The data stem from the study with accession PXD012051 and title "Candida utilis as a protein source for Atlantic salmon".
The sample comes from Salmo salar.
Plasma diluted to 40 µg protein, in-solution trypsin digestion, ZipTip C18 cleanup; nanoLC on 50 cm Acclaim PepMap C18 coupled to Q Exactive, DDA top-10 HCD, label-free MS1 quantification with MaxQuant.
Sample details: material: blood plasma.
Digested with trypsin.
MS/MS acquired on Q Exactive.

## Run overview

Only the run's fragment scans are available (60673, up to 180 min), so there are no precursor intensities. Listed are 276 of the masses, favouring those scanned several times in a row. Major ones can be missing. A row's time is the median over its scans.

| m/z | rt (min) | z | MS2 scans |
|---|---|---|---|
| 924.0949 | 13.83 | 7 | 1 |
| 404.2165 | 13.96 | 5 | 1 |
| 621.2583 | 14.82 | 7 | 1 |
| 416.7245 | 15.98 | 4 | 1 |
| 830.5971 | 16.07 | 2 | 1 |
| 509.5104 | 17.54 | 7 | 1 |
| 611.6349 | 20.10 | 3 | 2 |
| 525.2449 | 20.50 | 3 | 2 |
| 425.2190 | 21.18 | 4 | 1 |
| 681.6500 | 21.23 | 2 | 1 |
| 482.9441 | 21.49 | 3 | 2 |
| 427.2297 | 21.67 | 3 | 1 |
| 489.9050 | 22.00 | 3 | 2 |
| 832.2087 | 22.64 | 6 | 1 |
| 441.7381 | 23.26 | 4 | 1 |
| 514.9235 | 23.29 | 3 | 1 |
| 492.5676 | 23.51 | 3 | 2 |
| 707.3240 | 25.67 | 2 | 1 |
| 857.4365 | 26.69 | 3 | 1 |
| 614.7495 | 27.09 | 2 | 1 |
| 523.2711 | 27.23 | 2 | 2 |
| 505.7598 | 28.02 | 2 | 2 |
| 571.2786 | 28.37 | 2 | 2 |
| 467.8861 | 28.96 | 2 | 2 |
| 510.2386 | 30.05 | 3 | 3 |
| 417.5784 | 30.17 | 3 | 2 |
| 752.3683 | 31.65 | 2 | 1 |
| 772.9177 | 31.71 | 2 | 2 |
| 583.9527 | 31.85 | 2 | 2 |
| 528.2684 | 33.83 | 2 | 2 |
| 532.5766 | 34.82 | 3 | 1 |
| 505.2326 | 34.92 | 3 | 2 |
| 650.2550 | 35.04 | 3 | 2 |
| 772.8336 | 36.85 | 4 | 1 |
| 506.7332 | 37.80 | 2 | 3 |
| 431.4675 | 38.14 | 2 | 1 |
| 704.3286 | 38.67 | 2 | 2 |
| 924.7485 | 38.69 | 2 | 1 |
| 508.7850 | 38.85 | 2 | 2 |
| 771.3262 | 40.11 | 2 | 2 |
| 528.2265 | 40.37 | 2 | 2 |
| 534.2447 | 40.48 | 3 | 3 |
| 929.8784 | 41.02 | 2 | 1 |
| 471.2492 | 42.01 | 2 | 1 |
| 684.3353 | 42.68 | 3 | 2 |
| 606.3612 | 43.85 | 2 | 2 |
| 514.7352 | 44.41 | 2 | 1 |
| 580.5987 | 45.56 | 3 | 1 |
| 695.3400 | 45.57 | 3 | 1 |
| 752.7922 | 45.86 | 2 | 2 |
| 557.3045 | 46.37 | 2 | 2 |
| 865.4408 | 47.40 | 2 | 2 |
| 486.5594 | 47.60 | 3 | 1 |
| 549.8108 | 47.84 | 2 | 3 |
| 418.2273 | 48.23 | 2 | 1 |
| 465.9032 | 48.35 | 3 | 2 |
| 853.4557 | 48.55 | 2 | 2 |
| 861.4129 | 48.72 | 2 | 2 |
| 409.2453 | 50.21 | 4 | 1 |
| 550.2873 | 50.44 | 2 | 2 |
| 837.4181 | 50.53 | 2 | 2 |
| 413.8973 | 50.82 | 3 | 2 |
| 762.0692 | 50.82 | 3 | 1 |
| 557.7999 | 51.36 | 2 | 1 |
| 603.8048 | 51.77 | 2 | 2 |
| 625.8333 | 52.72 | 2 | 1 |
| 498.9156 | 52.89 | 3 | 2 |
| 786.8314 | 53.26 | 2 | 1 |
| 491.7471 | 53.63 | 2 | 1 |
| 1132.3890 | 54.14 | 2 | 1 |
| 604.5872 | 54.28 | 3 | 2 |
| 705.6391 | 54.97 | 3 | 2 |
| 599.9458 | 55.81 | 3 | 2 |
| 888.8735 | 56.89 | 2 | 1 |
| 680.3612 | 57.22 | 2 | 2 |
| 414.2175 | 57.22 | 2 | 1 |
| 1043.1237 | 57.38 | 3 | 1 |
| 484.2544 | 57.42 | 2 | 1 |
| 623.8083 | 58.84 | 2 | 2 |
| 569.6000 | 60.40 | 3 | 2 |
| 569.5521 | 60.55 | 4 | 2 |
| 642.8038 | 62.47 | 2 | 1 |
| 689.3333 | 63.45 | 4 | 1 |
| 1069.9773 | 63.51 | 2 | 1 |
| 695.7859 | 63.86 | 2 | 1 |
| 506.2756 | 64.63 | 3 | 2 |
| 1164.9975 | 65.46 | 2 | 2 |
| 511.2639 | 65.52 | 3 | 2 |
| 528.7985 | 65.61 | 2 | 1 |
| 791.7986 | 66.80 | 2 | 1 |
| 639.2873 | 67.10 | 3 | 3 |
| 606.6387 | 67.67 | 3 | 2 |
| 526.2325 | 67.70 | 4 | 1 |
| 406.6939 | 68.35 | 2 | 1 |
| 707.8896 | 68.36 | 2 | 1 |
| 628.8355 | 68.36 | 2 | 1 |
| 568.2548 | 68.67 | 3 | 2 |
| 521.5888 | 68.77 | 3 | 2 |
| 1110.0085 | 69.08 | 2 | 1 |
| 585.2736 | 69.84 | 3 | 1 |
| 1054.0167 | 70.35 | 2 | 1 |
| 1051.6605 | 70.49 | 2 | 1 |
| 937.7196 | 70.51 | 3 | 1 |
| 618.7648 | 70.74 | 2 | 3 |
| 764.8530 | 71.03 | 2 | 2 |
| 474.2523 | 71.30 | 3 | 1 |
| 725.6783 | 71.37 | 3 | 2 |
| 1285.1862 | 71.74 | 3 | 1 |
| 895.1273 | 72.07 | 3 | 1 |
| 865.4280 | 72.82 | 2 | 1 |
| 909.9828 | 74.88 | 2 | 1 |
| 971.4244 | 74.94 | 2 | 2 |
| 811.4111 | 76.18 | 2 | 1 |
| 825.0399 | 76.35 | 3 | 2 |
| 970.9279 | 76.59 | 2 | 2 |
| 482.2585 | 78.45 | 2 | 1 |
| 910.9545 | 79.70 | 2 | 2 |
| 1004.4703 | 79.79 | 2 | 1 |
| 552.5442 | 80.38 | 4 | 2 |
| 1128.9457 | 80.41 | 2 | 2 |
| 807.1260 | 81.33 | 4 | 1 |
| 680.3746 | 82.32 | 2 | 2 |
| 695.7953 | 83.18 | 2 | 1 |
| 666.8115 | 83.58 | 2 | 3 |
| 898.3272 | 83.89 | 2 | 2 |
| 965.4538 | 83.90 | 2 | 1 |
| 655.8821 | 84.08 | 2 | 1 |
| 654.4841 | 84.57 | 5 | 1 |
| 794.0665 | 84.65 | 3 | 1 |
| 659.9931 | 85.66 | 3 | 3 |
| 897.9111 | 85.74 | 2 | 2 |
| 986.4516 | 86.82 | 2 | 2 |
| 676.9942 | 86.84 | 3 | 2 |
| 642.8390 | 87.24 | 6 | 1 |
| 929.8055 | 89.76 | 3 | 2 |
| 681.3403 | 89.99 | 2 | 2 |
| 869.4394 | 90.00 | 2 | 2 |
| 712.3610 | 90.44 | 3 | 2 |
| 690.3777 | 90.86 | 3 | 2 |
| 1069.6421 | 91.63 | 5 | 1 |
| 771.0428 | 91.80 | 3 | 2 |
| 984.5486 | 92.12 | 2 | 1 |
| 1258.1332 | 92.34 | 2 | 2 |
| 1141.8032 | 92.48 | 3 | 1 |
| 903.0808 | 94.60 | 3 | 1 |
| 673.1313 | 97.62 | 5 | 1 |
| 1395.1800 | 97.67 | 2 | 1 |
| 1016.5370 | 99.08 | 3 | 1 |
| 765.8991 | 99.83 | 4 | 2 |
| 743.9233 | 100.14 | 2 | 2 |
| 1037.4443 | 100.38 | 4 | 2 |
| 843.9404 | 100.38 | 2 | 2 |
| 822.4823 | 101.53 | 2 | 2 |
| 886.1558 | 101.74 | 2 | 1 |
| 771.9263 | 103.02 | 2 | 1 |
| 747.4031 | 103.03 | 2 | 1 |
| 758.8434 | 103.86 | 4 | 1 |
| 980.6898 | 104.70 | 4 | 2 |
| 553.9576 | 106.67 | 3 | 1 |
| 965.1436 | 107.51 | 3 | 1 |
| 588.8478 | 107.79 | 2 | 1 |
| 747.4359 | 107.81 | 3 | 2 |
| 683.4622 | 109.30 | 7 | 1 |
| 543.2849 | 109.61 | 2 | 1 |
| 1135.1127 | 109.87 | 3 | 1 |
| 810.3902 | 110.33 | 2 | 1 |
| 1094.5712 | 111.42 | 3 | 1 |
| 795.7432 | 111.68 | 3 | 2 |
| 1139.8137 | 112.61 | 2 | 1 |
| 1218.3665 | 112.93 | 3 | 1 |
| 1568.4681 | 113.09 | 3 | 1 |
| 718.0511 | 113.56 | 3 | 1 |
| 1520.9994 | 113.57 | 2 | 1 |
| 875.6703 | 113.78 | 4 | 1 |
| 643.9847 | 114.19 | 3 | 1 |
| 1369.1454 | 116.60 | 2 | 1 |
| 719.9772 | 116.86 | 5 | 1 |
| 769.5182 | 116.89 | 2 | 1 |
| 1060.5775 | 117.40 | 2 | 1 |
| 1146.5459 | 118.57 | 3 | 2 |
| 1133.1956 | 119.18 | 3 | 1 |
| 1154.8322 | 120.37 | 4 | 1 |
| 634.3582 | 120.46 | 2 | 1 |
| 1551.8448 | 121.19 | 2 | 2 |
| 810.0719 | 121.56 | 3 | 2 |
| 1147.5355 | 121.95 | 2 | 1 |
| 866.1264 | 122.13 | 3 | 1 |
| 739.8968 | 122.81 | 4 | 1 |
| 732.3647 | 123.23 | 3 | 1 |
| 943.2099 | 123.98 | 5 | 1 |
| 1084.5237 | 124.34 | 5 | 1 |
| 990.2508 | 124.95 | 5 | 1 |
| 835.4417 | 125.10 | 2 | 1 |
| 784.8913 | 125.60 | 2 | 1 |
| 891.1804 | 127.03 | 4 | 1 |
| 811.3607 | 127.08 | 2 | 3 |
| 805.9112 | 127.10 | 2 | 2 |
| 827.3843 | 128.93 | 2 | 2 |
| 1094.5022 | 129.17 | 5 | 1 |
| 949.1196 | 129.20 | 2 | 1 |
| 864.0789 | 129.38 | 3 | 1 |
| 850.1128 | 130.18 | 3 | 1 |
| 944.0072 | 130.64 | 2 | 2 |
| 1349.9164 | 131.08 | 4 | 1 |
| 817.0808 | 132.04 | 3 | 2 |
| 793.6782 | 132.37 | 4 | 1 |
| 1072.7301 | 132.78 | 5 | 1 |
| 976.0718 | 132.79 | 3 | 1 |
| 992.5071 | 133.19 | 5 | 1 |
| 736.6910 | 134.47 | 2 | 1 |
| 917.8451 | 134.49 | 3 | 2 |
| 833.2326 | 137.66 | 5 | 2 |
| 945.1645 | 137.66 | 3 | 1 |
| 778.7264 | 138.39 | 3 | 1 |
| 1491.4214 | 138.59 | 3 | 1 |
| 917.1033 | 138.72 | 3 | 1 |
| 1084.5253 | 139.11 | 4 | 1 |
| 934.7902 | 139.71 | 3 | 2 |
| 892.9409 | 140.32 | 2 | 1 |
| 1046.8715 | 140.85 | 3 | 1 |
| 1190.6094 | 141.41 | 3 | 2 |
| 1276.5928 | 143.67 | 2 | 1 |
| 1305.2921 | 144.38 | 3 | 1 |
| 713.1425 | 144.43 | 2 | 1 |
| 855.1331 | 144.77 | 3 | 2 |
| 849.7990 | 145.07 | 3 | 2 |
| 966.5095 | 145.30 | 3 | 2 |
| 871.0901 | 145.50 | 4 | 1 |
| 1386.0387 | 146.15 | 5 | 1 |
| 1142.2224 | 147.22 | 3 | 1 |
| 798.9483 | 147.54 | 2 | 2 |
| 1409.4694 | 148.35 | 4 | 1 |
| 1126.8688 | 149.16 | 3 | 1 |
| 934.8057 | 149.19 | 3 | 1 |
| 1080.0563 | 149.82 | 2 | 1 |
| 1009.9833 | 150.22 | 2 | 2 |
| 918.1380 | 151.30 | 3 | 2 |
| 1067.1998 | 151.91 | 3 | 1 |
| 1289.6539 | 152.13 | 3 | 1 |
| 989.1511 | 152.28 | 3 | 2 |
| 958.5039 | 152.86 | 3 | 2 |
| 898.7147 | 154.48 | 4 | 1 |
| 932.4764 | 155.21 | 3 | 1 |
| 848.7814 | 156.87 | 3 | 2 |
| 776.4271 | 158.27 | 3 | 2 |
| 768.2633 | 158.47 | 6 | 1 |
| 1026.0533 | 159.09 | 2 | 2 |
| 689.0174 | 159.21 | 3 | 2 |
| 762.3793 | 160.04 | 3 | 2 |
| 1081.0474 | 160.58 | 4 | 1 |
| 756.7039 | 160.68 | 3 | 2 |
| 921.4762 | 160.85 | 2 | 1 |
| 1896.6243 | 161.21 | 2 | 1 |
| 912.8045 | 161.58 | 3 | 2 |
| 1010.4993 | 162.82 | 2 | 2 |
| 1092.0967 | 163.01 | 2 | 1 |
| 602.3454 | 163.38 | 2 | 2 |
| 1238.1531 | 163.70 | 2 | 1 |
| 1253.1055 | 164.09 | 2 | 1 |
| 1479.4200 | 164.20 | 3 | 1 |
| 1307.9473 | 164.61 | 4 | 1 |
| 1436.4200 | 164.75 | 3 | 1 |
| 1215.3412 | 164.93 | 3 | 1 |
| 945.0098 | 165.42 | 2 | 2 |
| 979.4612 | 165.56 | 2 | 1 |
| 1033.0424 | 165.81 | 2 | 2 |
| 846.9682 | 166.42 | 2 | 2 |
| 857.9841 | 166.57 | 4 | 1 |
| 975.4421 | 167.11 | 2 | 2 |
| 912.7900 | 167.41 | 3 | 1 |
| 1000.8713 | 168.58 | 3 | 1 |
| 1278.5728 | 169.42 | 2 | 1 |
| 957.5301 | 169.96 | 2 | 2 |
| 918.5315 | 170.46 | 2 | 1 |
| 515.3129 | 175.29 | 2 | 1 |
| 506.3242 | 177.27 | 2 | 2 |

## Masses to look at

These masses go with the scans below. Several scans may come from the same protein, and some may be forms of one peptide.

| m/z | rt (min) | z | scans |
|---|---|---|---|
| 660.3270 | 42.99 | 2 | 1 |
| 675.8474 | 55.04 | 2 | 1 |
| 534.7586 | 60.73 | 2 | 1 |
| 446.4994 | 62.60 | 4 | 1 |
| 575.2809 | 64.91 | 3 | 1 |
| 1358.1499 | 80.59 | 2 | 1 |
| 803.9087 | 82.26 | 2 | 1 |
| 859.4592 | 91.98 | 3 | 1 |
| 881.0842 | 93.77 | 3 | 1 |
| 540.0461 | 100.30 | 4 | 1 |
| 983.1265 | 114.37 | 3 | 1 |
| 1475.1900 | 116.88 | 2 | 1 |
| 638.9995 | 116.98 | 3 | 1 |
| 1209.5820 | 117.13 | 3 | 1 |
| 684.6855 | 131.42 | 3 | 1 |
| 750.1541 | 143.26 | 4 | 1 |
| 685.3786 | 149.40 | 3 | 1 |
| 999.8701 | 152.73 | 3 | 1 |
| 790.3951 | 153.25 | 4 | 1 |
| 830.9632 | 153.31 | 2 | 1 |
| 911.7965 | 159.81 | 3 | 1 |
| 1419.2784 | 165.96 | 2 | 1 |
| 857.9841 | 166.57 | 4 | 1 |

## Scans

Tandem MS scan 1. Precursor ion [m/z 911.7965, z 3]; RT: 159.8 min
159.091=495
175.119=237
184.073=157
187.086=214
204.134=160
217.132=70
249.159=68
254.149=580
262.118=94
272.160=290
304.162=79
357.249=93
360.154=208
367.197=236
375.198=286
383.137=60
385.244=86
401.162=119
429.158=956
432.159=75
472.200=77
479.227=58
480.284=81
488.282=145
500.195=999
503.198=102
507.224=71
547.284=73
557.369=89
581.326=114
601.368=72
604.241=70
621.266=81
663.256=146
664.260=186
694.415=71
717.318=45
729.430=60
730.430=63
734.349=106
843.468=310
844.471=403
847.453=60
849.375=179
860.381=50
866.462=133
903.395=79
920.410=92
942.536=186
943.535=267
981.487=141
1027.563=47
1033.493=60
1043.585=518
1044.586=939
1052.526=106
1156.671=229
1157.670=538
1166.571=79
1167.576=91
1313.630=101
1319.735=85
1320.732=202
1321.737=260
Fragment annotation:
204.134	y2
367.197	y3
480.284	y4
581.326	y5
694.415	y6
866.462	y8
981.487	y9
1052.526	y10
1166.571	y11
1313.630	y12
272.160	b3
385.244	b4
254.149	b3-H2O
357.249	a4
1167.576	y11 13C
Possible identities:
1. ASIIPFDFNLDAIFNADGDLTLYGK as its M+3 isotope | 0.95
Protein: Apolipoprotein B-100 isoform X1 (apobb.1, A0A1S3M8X5)

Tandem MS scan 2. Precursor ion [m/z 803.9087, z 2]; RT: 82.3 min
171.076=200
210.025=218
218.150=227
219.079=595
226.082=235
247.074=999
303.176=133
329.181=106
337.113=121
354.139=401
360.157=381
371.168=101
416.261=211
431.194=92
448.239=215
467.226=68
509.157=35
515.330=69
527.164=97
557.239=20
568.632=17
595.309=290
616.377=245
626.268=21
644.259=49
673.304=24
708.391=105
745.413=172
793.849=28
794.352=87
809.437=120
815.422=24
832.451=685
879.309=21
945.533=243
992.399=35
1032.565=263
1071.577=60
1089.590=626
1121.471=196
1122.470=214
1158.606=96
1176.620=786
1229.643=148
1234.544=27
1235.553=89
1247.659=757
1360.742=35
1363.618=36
Fragment annotation:
303.176	y2
416.261	y3
515.330	y4
616.377	y5
745.413	y6
832.451	y7
945.533	y8
1032.565	y9
1089.590	y10
1176.620	y11
1247.659	y12
1360.742	y13
247.074	b2
360.157	b3
431.194	b4
815.422	y7-NH3
1071.577	y10-H2O
1158.606	y11-H2O
1229.643	y12-H2O
557.239	b6-H2O
219.079	a2
329.181	IASG internal
Possible identities:
1. DMIASGSLSETVIQR | 0.99
Protein: Apolipoprotein B-100 isoform X1 (apobb.1, A0A1S3M8X5)

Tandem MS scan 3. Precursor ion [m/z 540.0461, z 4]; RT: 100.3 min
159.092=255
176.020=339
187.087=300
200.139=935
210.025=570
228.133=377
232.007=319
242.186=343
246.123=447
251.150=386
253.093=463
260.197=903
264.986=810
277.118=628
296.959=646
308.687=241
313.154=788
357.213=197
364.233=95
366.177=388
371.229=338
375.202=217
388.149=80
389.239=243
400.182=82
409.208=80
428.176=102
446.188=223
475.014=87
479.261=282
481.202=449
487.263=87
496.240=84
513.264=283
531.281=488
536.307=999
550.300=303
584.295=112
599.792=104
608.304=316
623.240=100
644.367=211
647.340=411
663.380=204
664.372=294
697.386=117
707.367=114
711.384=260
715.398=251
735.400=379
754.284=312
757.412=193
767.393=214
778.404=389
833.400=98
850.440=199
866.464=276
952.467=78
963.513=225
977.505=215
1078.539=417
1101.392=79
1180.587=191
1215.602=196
Fragment annotation:
260.197	y2
389.239	y3
536.307	y4
664.372	y5
735.400	y6
963.513	y8
1078.539	y9
1215.602	y10
608.304	y10++
242.186	b2
357.213	b3
531.281	b5
644.367	b6
715.398	b7
711.384	b13++
371.229	y3-H2O
647.340	y5-NH3
833.400	y7-NH3
599.792	y10-NH3++
513.264	b5-H2O
697.386	b7-H2O
364.233	LLH internal
366.177	LHD internal
479.261	LLHD internal
481.202	HDID internal
Possible identities:
1. LKDSSIALLHDIDAQFEIK as its M+1 isotope | 0.99
Protein: Apolipoprotein B-100 isoform X1 (apobb.1, A0A1S3M8X5)

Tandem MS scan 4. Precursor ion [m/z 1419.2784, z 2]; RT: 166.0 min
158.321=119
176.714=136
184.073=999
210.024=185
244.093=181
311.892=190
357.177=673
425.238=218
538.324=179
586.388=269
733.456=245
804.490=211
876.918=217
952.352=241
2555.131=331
Fragment annotation:
586.388	y5
733.456	y6
804.490	y7
244.093	b2
357.177	b3
Possible identities:
1. QDLITLTQVYAVSLEDLEAFLVNLK as its M+2 isotope | 0.60
Protein: Apolipoprotein B-100 isoform X1 (apobb.1, A0A1S3M8X5), if the peptide is right

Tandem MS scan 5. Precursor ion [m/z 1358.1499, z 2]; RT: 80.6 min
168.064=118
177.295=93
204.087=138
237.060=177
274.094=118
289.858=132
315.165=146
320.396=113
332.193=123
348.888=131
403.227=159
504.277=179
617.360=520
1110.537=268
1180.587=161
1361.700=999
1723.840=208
Fragment annotation:
332.193	y3
403.227	y4
504.277	y5
617.360	y6
1723.840	y15
315.165	y3-NH3
1110.537	b10-H2O
Possible identities:
1. AAYGEEELKHTYEINYADLTANAK as its M+1 isotope | 0.60
Protein: Apolipoprotein B-100 isoform X1 (apobb.1, A0A1S3M8X5), if the peptide is right

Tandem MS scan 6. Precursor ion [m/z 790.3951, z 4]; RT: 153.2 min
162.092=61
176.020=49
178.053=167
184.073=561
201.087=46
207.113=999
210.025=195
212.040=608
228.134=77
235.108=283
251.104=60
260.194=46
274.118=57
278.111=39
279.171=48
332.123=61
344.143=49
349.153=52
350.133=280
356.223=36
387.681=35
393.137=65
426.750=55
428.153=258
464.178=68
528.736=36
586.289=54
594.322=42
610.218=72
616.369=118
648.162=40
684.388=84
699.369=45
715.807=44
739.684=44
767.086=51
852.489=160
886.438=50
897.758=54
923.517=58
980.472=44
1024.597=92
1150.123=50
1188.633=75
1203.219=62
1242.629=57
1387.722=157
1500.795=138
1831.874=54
Fragment annotation:
260.194	y2
616.369	y5
852.489	y7
426.750	y7++
923.517	y8
1024.597	y9
594.322	y10++
1387.722	y12
1500.795	y13
235.108	b2
350.133	b3
886.438	b15++
332.123	b3-H2O
610.218	b5-NH3
207.113	a2
201.087	AE internal
278.111	YN internal
344.143	VDE internal
393.137	DYN internal
464.178	DYNA internal
Possible identities:
1. SFDYNAYVDEVNKIIAEYTAHVNELIK | 0.90
Protein: Apolipoprotein B-100 isoform X1 (apobb.1, A0A1S3M8X5)

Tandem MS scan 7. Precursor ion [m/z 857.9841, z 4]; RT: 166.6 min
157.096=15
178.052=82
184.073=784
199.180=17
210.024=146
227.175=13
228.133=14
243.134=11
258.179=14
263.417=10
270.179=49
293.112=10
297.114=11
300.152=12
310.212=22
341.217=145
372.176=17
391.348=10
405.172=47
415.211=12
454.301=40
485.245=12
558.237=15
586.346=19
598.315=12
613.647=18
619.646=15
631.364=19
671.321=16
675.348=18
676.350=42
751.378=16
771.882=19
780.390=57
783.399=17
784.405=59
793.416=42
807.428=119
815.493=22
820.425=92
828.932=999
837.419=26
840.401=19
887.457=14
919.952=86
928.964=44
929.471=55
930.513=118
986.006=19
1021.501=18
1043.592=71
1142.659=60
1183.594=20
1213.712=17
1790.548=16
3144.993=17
Fragment annotation:
631.364	y5
815.493	y7
930.513	y8
1043.592	y9
1142.659	y10
1213.712	y11
228.133	b2
485.245	b4
598.315	b5
783.399	b7
780.390	b13++
887.457	b15++
771.882	b13-NH3++
928.964	b16-H2O++
929.471	b16-NH3++
986.006	b17-NH3++
784.405	b7 13C
Possible identities:
1. LNQELNAINKEYELTTIIIAVIDAIEELIK as its M+2 isotope | 0.90
Protein: Apolipoprotein B-100 isoform X1 (apobb.1, A0A1S3M8X5)

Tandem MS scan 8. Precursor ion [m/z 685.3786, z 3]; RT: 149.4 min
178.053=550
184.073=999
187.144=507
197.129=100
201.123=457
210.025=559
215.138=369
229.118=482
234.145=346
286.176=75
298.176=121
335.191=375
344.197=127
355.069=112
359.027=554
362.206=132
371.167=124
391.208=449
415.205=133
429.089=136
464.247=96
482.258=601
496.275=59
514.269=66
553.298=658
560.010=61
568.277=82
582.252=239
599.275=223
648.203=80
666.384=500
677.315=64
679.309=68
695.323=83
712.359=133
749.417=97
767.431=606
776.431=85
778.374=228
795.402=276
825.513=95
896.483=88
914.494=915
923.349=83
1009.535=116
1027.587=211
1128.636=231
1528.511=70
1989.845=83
Fragment annotation:
234.145	y2
335.191	y3
482.258	y4
553.298	y5
666.384	y6
767.431	y7
914.494	y8
1027.587	y9
1128.636	y10
229.118	b2
599.275	b6
712.359	b7
464.247	y4-H2O
749.417	y7-H2O
896.483	y8-H2O
582.252	b6-NH3
695.323	b7-NH3
795.402	b8-H2O
1009.535	b10-H2O
201.123	a2
187.144	LT-CO internal
197.129	LT-H2O internal
215.138	LT internal
286.176	ALT internal
344.197	TLF-H2O internal
362.206	TLF internal
371.167	NANA internal
Possible identities:
1. VENANALTITLFTLAFTSK | 0.99
Protein: Apolipoprotein B-100 isoform X1 (apobb.1, A0A1S3M8X5)

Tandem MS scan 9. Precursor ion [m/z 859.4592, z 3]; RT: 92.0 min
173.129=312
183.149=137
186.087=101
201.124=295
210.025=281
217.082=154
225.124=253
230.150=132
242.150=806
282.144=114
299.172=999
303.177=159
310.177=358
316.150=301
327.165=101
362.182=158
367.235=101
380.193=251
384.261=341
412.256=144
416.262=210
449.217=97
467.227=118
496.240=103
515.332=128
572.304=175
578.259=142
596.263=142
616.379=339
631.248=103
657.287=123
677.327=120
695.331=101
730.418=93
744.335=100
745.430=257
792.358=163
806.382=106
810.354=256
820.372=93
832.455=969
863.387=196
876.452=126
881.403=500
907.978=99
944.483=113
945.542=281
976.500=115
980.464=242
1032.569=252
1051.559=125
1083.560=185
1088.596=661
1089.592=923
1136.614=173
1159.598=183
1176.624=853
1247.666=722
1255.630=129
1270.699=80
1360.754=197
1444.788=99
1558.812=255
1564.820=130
Compared with scan 2, this peptide measures about 969.55 Da heavier. Recurring here: that scan's y5, y7, y8, y9, y10, y11, y12 and y13.
Fragment annotation:
303.177	y2
416.262	y3
515.332	y4
616.379	y5
832.455	y7
945.542	y8
1032.569	y9
1089.592	y10
1176.624	y11
1247.666	y12
1360.754	y13
242.150	b2
299.172	b3
412.256	b4
1159.598	y11-NH3
1558.812	y15-CH4SO
225.124	b2-NH3
282.144	b3-NH3
384.261	a4
173.129	VT-CO internal
186.087	QG internal
201.124	VT internal
217.082	SE internal
230.150	TK internal
316.150	DVT internal
Possible identities:
1. IQGIVDVTKDM[+15.9949]IASGSLSETVIQR | 0.99
Protein: Apolipoprotein B-100 isoform X1 (apobb.1, A0A1S3M8X5)
Likely interfering peptide: ELHSEVDAVFSYENHLYMIKDDKVYVYK/4 at m/z 859.42, with y2 310.177, b3 380.193, b4 467.227, b8 881.403, b9 980.464, y10 1270.699, y12 1564.820

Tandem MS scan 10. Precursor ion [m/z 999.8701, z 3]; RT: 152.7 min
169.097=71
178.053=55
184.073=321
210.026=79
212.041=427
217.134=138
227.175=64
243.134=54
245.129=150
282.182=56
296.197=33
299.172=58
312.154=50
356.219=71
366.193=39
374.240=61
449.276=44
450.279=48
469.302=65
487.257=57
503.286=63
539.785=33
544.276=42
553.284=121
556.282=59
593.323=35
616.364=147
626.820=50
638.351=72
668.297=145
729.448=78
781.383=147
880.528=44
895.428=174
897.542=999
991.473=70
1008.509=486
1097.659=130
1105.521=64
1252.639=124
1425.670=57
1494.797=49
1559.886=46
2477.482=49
Fragment annotation:
374.240	y3
503.286	y4
616.364	y5
729.448	y6
897.542	y8
449.276	y8++
1097.659	y10
356.219	y6-H2O++
880.528	y8-NH3
282.182	LPA internal
487.257	PFLE internal
638.351	PAILEN internal
Possible identities:
1. YDKNTDSHLINLPFLESLPAILENIK | 0.60
Protein: Apolipoprotein B-100 isoform X1 (apobb.1, A0A1S3M8X5), if the peptide is right

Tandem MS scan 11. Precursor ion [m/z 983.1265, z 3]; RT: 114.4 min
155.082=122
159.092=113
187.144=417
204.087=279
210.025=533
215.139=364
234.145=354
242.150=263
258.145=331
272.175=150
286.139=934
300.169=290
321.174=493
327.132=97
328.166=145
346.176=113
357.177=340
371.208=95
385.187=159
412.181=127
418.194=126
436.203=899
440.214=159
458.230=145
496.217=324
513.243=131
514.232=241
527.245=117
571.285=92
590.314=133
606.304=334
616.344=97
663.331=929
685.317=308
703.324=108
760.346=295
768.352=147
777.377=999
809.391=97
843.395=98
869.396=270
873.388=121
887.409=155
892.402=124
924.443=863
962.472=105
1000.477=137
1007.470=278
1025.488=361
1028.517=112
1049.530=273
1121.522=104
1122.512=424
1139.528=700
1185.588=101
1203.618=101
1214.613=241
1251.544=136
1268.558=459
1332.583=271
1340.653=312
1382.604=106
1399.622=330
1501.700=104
Fragment annotation:
234.145	y2
321.174	y3
436.203	y4
606.304	y6
663.331	y7
777.377	y8
924.443	y9
1025.488	y10
513.243	y10++
1139.528	y11
1268.558	y12
1399.622	y13
286.139	b3
357.177	b4
458.230	b5
703.324	b8
418.194	y4-H2O
760.346	y8-NH3
1007.470	y10-H2O
1121.522	y11-H2O
1122.512	y11-NH3
1251.544	y12-NH3
1382.604	y13-NH3
892.402	y17-H2O++
440.214	b5-H2O
527.245	b6-H2O
685.317	b8-H2O
887.409	b10-H2O
1000.477	b11-H2O
1185.588	b13-H2O
258.145	a3
155.082	GP internal
187.144	TL-CO internal
215.139	TL internal
242.150	LQ internal
328.166	PFT-H2O internal
346.176	PFT internal
Possible identities:
1. DGLATSGTTTLQGPFTMENTFNGGIDSSK | 0.99
Protein: Apolipoprotein B-100 isoform X1 (apobb.1, A0A1S3M8X5)

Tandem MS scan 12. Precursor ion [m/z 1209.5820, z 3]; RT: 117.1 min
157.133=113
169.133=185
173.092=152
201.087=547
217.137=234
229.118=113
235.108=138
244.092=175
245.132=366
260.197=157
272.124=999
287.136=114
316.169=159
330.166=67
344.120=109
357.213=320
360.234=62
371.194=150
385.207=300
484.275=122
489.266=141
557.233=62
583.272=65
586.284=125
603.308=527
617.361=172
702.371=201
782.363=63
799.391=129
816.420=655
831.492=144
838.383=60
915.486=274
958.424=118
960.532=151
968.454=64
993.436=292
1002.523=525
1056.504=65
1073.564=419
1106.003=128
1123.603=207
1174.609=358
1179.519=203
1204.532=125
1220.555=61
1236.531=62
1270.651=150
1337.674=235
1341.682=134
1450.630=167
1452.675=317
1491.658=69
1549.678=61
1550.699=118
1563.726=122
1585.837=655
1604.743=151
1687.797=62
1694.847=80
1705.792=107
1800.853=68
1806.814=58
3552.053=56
Fragment annotation:
260.197	y2
489.266	y4
603.308	y5
702.371	y6
816.420	y7
915.486	y8
1002.523	y9
1073.564	y10
1174.609	y11
1337.674	y12
201.087	b2
272.124	b3
385.207	b4
484.275	b5
1491.658	b14
1604.743	b15
1705.792	b16
357.213	y3-H2O
586.284	y5-NH3
799.391	y7-NH3
1563.726	y14-NH3
782.363	y14-NH3++
1800.853	b17-H2O
173.092	a2
229.118	DI internal
244.092	QD internal
330.166	DIT internal
344.120	NND internal
Possible identities:
1. AEAIVSESTSYTHDITIDLQDYTASVNVNNDLK | 0.99
Protein: Apolipoprotein B-100 isoform X1 (apobb.1, A0A1S3M8X5)

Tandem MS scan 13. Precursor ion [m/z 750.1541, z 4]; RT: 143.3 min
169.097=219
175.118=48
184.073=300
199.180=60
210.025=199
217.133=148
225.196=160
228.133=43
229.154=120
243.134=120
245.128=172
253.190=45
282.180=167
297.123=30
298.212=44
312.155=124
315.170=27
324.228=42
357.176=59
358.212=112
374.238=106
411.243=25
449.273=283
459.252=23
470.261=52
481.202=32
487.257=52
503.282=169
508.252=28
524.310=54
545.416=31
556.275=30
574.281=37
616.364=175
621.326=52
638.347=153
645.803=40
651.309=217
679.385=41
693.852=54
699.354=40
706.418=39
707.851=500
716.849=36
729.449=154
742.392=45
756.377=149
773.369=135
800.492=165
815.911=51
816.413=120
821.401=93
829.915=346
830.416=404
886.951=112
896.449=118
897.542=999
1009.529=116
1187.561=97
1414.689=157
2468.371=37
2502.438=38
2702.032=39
Fragment annotation:
374.238	y3
503.282	y4
616.364	y5
729.449	y6
800.492	y7
897.542	y8
449.273	y8++
481.202	b8++
1187.561	b10
651.309	b11++
1414.689	b12
707.851	b12++
756.377	b13++
829.915	b14++
821.401	b14-NH3++
169.097	PA internal
217.133	PF-CO internal
228.133	IN internal
243.134	LE internal
245.128	PF internal
282.180	LPA internal
298.212	AIL internal
357.176	LEN internal
358.212	LPF internal
470.261	ILEN internal
487.257	PFLE internal
524.310	PAILE internal
638.347	PAILEN internal
830.416	b14++ 13C
Possible identities:
1. YDKNTDSHLINLPFLESLPAILENIK | 0.90
Protein: Apolipoprotein B-100 isoform X1 (apobb.1, A0A1S3M8X5)

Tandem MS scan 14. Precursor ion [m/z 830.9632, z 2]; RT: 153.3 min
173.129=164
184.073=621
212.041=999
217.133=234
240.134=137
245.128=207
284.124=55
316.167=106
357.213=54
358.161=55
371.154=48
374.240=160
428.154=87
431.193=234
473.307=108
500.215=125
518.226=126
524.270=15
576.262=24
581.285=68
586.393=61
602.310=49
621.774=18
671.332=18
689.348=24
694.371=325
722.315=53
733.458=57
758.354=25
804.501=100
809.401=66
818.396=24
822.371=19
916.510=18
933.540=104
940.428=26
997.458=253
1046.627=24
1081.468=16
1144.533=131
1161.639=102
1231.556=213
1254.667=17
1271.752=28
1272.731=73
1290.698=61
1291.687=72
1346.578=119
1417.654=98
Fragment annotation:
374.240	y3
473.307	y4
586.393	y5
733.458	y6
804.501	y7
933.540	y8
1046.627	y9
1161.639	y10
1290.698	y11
357.213	y3-NH3
916.510	y8-NH3
240.134	b3-H2O
Possible identities:
1. AVSLEDLEAFLVNLK | 0.99
Protein: Apolipoprotein B-100 isoform X1 (apobb.1, A0A1S3M8X5)

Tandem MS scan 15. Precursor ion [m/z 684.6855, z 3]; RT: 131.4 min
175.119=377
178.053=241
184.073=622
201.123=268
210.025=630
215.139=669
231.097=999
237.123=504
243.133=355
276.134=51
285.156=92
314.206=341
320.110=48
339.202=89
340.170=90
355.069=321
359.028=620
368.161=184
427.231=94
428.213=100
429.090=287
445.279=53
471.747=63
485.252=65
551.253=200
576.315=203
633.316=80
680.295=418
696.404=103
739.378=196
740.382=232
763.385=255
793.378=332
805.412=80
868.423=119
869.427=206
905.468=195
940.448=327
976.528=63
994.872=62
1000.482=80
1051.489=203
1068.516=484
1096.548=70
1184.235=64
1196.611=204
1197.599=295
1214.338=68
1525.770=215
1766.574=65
Fragment annotation:
175.119	y1
551.253	y4
276.134	y4++
680.295	y5
793.378	y6
940.448	y7
1068.516	y8
1196.611	y9
1525.770	y12
763.385	y12++
905.468	y15++
243.133	b2
428.213	b4
1051.489	y8-NH3
215.139	a2
285.156	NAV internal
Possible identities:
1. IENAVSELKQFIENFDR | 0.50
2. LENAVSELKQFIENFDR | 0.50
Protein: Apolipoprotein B-100 isoform X1 (apobb.1, A0A1S3M8X5)

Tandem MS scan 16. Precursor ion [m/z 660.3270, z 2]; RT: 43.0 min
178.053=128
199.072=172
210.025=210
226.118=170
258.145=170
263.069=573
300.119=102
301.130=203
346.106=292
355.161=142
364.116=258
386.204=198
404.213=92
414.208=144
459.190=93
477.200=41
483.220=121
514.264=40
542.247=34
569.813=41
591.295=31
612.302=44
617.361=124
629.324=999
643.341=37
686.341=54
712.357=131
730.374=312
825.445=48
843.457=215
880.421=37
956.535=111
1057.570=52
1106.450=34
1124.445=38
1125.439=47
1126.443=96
Fragment annotation:
404.213	y3
629.324	y5
730.374	y6
843.457	y7
956.535	y8
263.069	b2
364.116	b3
477.200	b4
258.145	y2-NH3
386.204	y3-H2O
514.264	y4-H2O
612.302	y5-NH3
712.357	y6-H2O
825.445	y7-H2O
199.072	b2-CH4SO
300.119	b3-CH4SO
346.106	b3-H2O
459.190	b4-H2O
226.118	PQ internal
355.161	PQE internal
483.220	PQEQ internal
Possible identities:
1. M[+15.9949]DTLLTPQEQK | 0.99
Protein: Apolipoprotein B-100 isoform X1 (apobb.1, A0A1S3M8X5)

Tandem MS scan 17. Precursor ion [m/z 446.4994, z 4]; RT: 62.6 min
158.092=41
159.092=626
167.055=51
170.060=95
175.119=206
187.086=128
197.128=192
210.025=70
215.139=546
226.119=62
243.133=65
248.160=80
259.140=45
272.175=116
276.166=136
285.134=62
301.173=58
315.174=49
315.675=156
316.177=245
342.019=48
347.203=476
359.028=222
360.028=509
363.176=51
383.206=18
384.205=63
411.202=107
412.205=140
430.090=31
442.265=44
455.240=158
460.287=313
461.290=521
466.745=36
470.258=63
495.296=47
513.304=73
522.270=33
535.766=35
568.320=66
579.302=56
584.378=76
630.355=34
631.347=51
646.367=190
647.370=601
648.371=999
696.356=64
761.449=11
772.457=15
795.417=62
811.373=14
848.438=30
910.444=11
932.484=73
Fragment annotation:
248.160	y2
696.356	y6
795.417	y7
932.484	y8
466.745	y8++
579.302	y10++
442.265	b4
513.304	b5
495.296	b5-H2O
Possible identities:
1. AKLEALPQHVSDFVTK | 0.90
Protein: Apolipoprotein B-100 isoform X1 (apobb.1, A0A1S3M8X5)
Likely interfering peptide: HFVALSTAGPLVK/3 at m/z 447.26, with b2 285.134, b3 384.205, b4 455.240, b5 568.320, y6 584.378, y8 772.457

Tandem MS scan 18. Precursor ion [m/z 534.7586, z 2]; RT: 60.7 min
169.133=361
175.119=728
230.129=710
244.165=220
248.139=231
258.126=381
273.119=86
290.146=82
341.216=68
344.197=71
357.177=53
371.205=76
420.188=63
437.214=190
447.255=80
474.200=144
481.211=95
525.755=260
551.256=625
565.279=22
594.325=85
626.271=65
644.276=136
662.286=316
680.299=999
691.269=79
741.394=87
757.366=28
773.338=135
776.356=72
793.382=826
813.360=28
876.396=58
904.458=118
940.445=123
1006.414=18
Fragment annotation:
175.119	y1
290.146	y2
437.214	y3
551.256	y4
680.299	y5
793.382	y6
940.445	y7
273.119	y2-NH3
420.188	y3-NH3
662.286	y5-H2O
776.356	y6-NH3
258.126	b2-H2O
371.205	b3-H2O
248.139	a2
525.755	parent-H2O++
357.177	IEN internal
Possible identities:
1. QFIENFDR | 0.99
Protein: Apolipoprotein B-100 isoform X1 (apobb.1, A0A1S3M8X5)

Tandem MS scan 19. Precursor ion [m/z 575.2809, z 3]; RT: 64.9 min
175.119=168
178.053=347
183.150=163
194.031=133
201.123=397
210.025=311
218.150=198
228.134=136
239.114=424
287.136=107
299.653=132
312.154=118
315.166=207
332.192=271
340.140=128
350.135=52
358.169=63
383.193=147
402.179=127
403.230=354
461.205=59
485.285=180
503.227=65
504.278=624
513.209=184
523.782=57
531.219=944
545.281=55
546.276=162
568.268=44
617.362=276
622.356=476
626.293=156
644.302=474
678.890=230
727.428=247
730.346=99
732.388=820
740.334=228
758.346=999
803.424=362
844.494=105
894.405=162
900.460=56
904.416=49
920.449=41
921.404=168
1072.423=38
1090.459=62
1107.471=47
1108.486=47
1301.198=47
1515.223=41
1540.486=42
Fragment annotation:
218.150	y2
332.192	y3
403.230	y4
504.278	y5
617.362	y6
732.388	y7
803.424	y8
239.114	b2
402.179	b3
531.219	b4
644.302	b5
758.346	b6
921.404	b7
461.205	b7++
1107.471	b9
201.123	y2-NH3
315.166	y3-NH3
513.209	b4-H2O
626.293	b5-H2O
740.334	b6-H2O
503.227	a4
228.134	IN internal
287.136	TAN internal
350.135	YAD internal
358.169	TANA internal
Possible identities:
1. HTYEINYADLTANAK | 0.99
Protein: Apolipoprotein B-100 isoform X1 (apobb.1, A0A1S3M8X5)

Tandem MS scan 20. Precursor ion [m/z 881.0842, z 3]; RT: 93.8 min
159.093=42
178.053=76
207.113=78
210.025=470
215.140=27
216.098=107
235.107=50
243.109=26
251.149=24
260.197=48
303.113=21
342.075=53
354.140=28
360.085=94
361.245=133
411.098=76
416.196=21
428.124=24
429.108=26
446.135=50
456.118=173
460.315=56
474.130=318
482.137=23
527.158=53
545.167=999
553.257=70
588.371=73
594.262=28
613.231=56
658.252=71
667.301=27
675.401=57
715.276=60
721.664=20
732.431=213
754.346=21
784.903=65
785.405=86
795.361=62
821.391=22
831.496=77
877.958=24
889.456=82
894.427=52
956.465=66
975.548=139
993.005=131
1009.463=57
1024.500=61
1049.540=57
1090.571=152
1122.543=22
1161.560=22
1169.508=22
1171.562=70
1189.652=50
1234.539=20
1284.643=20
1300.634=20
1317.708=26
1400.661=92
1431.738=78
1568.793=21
Fragment annotation:
260.197	y2
361.245	y3
460.315	y4
588.371	y6
675.401	y7
732.431	y8
831.496	y9
975.548	y11
1090.571	y12
1189.652	y13
1317.708	y14
1431.738	y15
1568.793	y16
784.903	y16++
360.085	b3
474.130	b4
545.167	b5
658.252	b6
715.276	b7
889.456	y18-H2O++
342.075	b3-H2O
456.118	b4-H2O
527.158	b5-H2O
446.135	a4
215.140	TI internal
216.098	TN internal
243.109	NQ internal
251.149	IH internal
303.113	GMN internal
416.196	LGMN internal
785.405	y16++ 13C
Possible identities:
1. C[+39.9949]DTNALGMNIHNQVDGSVGSGAVTIK | 0.70
Protein: Apolipoprotein B-100 isoform X1 (apobb.1, A0A1S3M8X5), if the peptide is right

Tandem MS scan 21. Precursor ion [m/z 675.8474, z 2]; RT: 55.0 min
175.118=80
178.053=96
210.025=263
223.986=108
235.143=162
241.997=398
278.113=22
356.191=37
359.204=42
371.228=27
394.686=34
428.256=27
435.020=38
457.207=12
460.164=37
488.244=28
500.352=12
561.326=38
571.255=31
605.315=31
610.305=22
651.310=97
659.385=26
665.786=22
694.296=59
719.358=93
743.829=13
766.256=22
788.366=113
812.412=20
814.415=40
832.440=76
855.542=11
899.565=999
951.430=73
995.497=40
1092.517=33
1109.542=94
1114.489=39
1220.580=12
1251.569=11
Fragment annotation:
605.315	y5
719.358	y6
832.440	y7
995.497	y8
1109.542	y9
356.191	b3
371.228	y3-H2O
814.415	y7-H2O
1092.517	y9-NH3
1220.580	y10-NH3
610.305	y10-H2O++
Possible identities:
1. LQNYINSEEIK | 0.90
Protein: Apolipoprotein B-100 isoform X1 (apobb.1, A0A1S3M8X5)

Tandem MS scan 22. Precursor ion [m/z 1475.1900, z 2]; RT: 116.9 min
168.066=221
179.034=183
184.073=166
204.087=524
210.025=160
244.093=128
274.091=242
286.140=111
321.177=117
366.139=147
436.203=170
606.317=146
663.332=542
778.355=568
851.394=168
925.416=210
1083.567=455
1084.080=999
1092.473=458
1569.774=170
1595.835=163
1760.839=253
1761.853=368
Fragment annotation:
321.177	y3
436.203	y4
606.317	y6
663.332	y7
778.355	y8
925.416	y9
286.140	b3
Possible identities:
1. DGLATSGTTTLQGPFTMENTFN[+0.9840]GGIDSSK as its M+1 isotope | 0.85
Protein: Apolipoprotein B-100 isoform X1 (apobb.1, A0A1S3M8X5)

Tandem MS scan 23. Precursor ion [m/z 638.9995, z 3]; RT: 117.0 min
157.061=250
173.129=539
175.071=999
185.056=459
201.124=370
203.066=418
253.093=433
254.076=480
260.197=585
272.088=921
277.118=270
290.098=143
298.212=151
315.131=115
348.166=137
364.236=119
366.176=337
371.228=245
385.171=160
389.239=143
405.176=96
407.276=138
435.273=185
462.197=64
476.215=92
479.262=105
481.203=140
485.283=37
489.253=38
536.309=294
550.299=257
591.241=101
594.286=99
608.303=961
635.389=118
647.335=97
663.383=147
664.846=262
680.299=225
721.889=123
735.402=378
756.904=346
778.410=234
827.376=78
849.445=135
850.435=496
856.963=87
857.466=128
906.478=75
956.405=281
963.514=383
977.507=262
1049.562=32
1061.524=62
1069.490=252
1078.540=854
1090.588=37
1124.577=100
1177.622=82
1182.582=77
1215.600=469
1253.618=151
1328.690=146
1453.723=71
Fragment annotation:
260.197	y2
389.239	y3
536.309	y4
735.402	y6
850.435	y7
963.514	y8
1078.540	y9
1215.600	y10
608.303	y10++
1328.690	y11
664.846	y11++
756.904	y13++
856.963	y15++
203.066	b2
290.098	b3
371.228	y3-H2O
647.335	y5-NH3
1061.524	y9-NH3
185.056	b2-H2O
272.088	b3-H2O
385.171	b4-H2O
175.071	a2
173.129	SI-CO internal
201.124	SI internal
253.093	HD internal
277.118	FE internal
298.212	IAL internal
315.131	DAQ internal
364.236	LLH internal
366.176	LHD internal
405.176	QFE internal
435.273	ALLH internal
462.197	DAQF internal
476.215	AQFE internal
479.262	LLHD internal
481.203	HDID internal
857.466	y15++ 13C
Possible identities:
1. DSSIALLHDIDAQFEIK | 0.99
Protein: Apolipoprotein B-100 isoform X1 (apobb.1, A0A1S3M8X5)

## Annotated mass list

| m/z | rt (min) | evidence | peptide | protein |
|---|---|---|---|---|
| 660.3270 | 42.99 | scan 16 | M[+15.9949]DTLLTPQEQK | apobb.1 |
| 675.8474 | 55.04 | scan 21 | LQNYINSEEIK | apobb.1 |
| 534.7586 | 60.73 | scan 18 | QFIENFDR | apobb.1 |
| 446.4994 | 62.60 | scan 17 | AKLEALPQHVSDFVTK | apobb.1 |
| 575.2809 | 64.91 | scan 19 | HTYEINYADLTANAK | apobb.1 |
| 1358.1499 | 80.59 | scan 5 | AAYGEEELKHTYEINYADLTANAK as its M+1 isotope (uncertain) | apobb.1, if the peptide is right |
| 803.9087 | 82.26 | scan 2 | DMIASGSLSETVIQR | apobb.1 |
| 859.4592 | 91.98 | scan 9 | IQGIVDVTKDM[+15.9949]IASGSLSETVIQR | apobb.1 |
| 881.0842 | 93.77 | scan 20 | C[+39.9949]DTNALGMNIHNQVDGSVGSGAVTIK (uncertain) | apobb.1, if the peptide is right |
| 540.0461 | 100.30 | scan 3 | LKDSSIALLHDIDAQFEIK as its M+1 isotope | apobb.1 |
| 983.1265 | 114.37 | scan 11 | DGLATSGTTTLQGPFTMENTFNGGIDSSK | apobb.1 |
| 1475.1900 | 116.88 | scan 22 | DGLATSGTTTLQGPFTMENTFN[+0.9840]GGIDSSK as its M+1 isotope | apobb.1 |
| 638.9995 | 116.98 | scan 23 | DSSIALLHDIDAQFEIK | apobb.1 |
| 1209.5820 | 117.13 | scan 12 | AEAIVSESTSYTHDITIDLQDYTASVNVNNDLK | apobb.1 |
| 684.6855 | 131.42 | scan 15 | IENAVSELKQFIENFDR (I or L uncertain) | apobb.1 |
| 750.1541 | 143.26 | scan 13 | YDKNTDSHLINLPFLESLPAILENIK | apobb.1 |
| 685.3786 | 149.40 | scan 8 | VENANALTITLFTLAFTSK | apobb.1 |
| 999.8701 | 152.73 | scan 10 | YDKNTDSHLINLPFLESLPAILENIK (uncertain) | apobb.1, if the peptide is right |
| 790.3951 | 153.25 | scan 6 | SFDYNAYVDEVNKIIAEYTAHVNELIK | apobb.1 |
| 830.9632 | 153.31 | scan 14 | AVSLEDLEAFLVNLK | apobb.1 |
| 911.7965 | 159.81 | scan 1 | ASIIPFDFNLDAIFNADGDLTLYGK as its M+3 isotope | apobb.1 |
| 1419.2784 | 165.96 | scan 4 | QDLITLTQVYAVSLEDLEAFLVNLK as its M+2 isotope (uncertain) | apobb.1, if the peptide is right |
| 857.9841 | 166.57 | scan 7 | LNQELNAINKEYELTTIIIAVIDAIEELIK as its M+2 isotope | apobb.1 |

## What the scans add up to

- Scans 1, 2, 3, 6, 7, 8, 9, 11, 12, 13, 14, 15, 16, 17, 18, 19, 21, 22 and 23: 18 peptides of Apolipoprotein B-100 isoform X1 (apobb.1, A0A1S3M8X5). These scans cover residues 1613-1641, 1657-1708, 1744-1758, 1804-1828, 1874-1884, 1942-1967, 1977-2003, 2025-2039, 2053-2106, 2113-2131, 2134-2150 and 2296-2322 of its 3630 residues. Scans 4, 5, 10 and 20 may belong here too.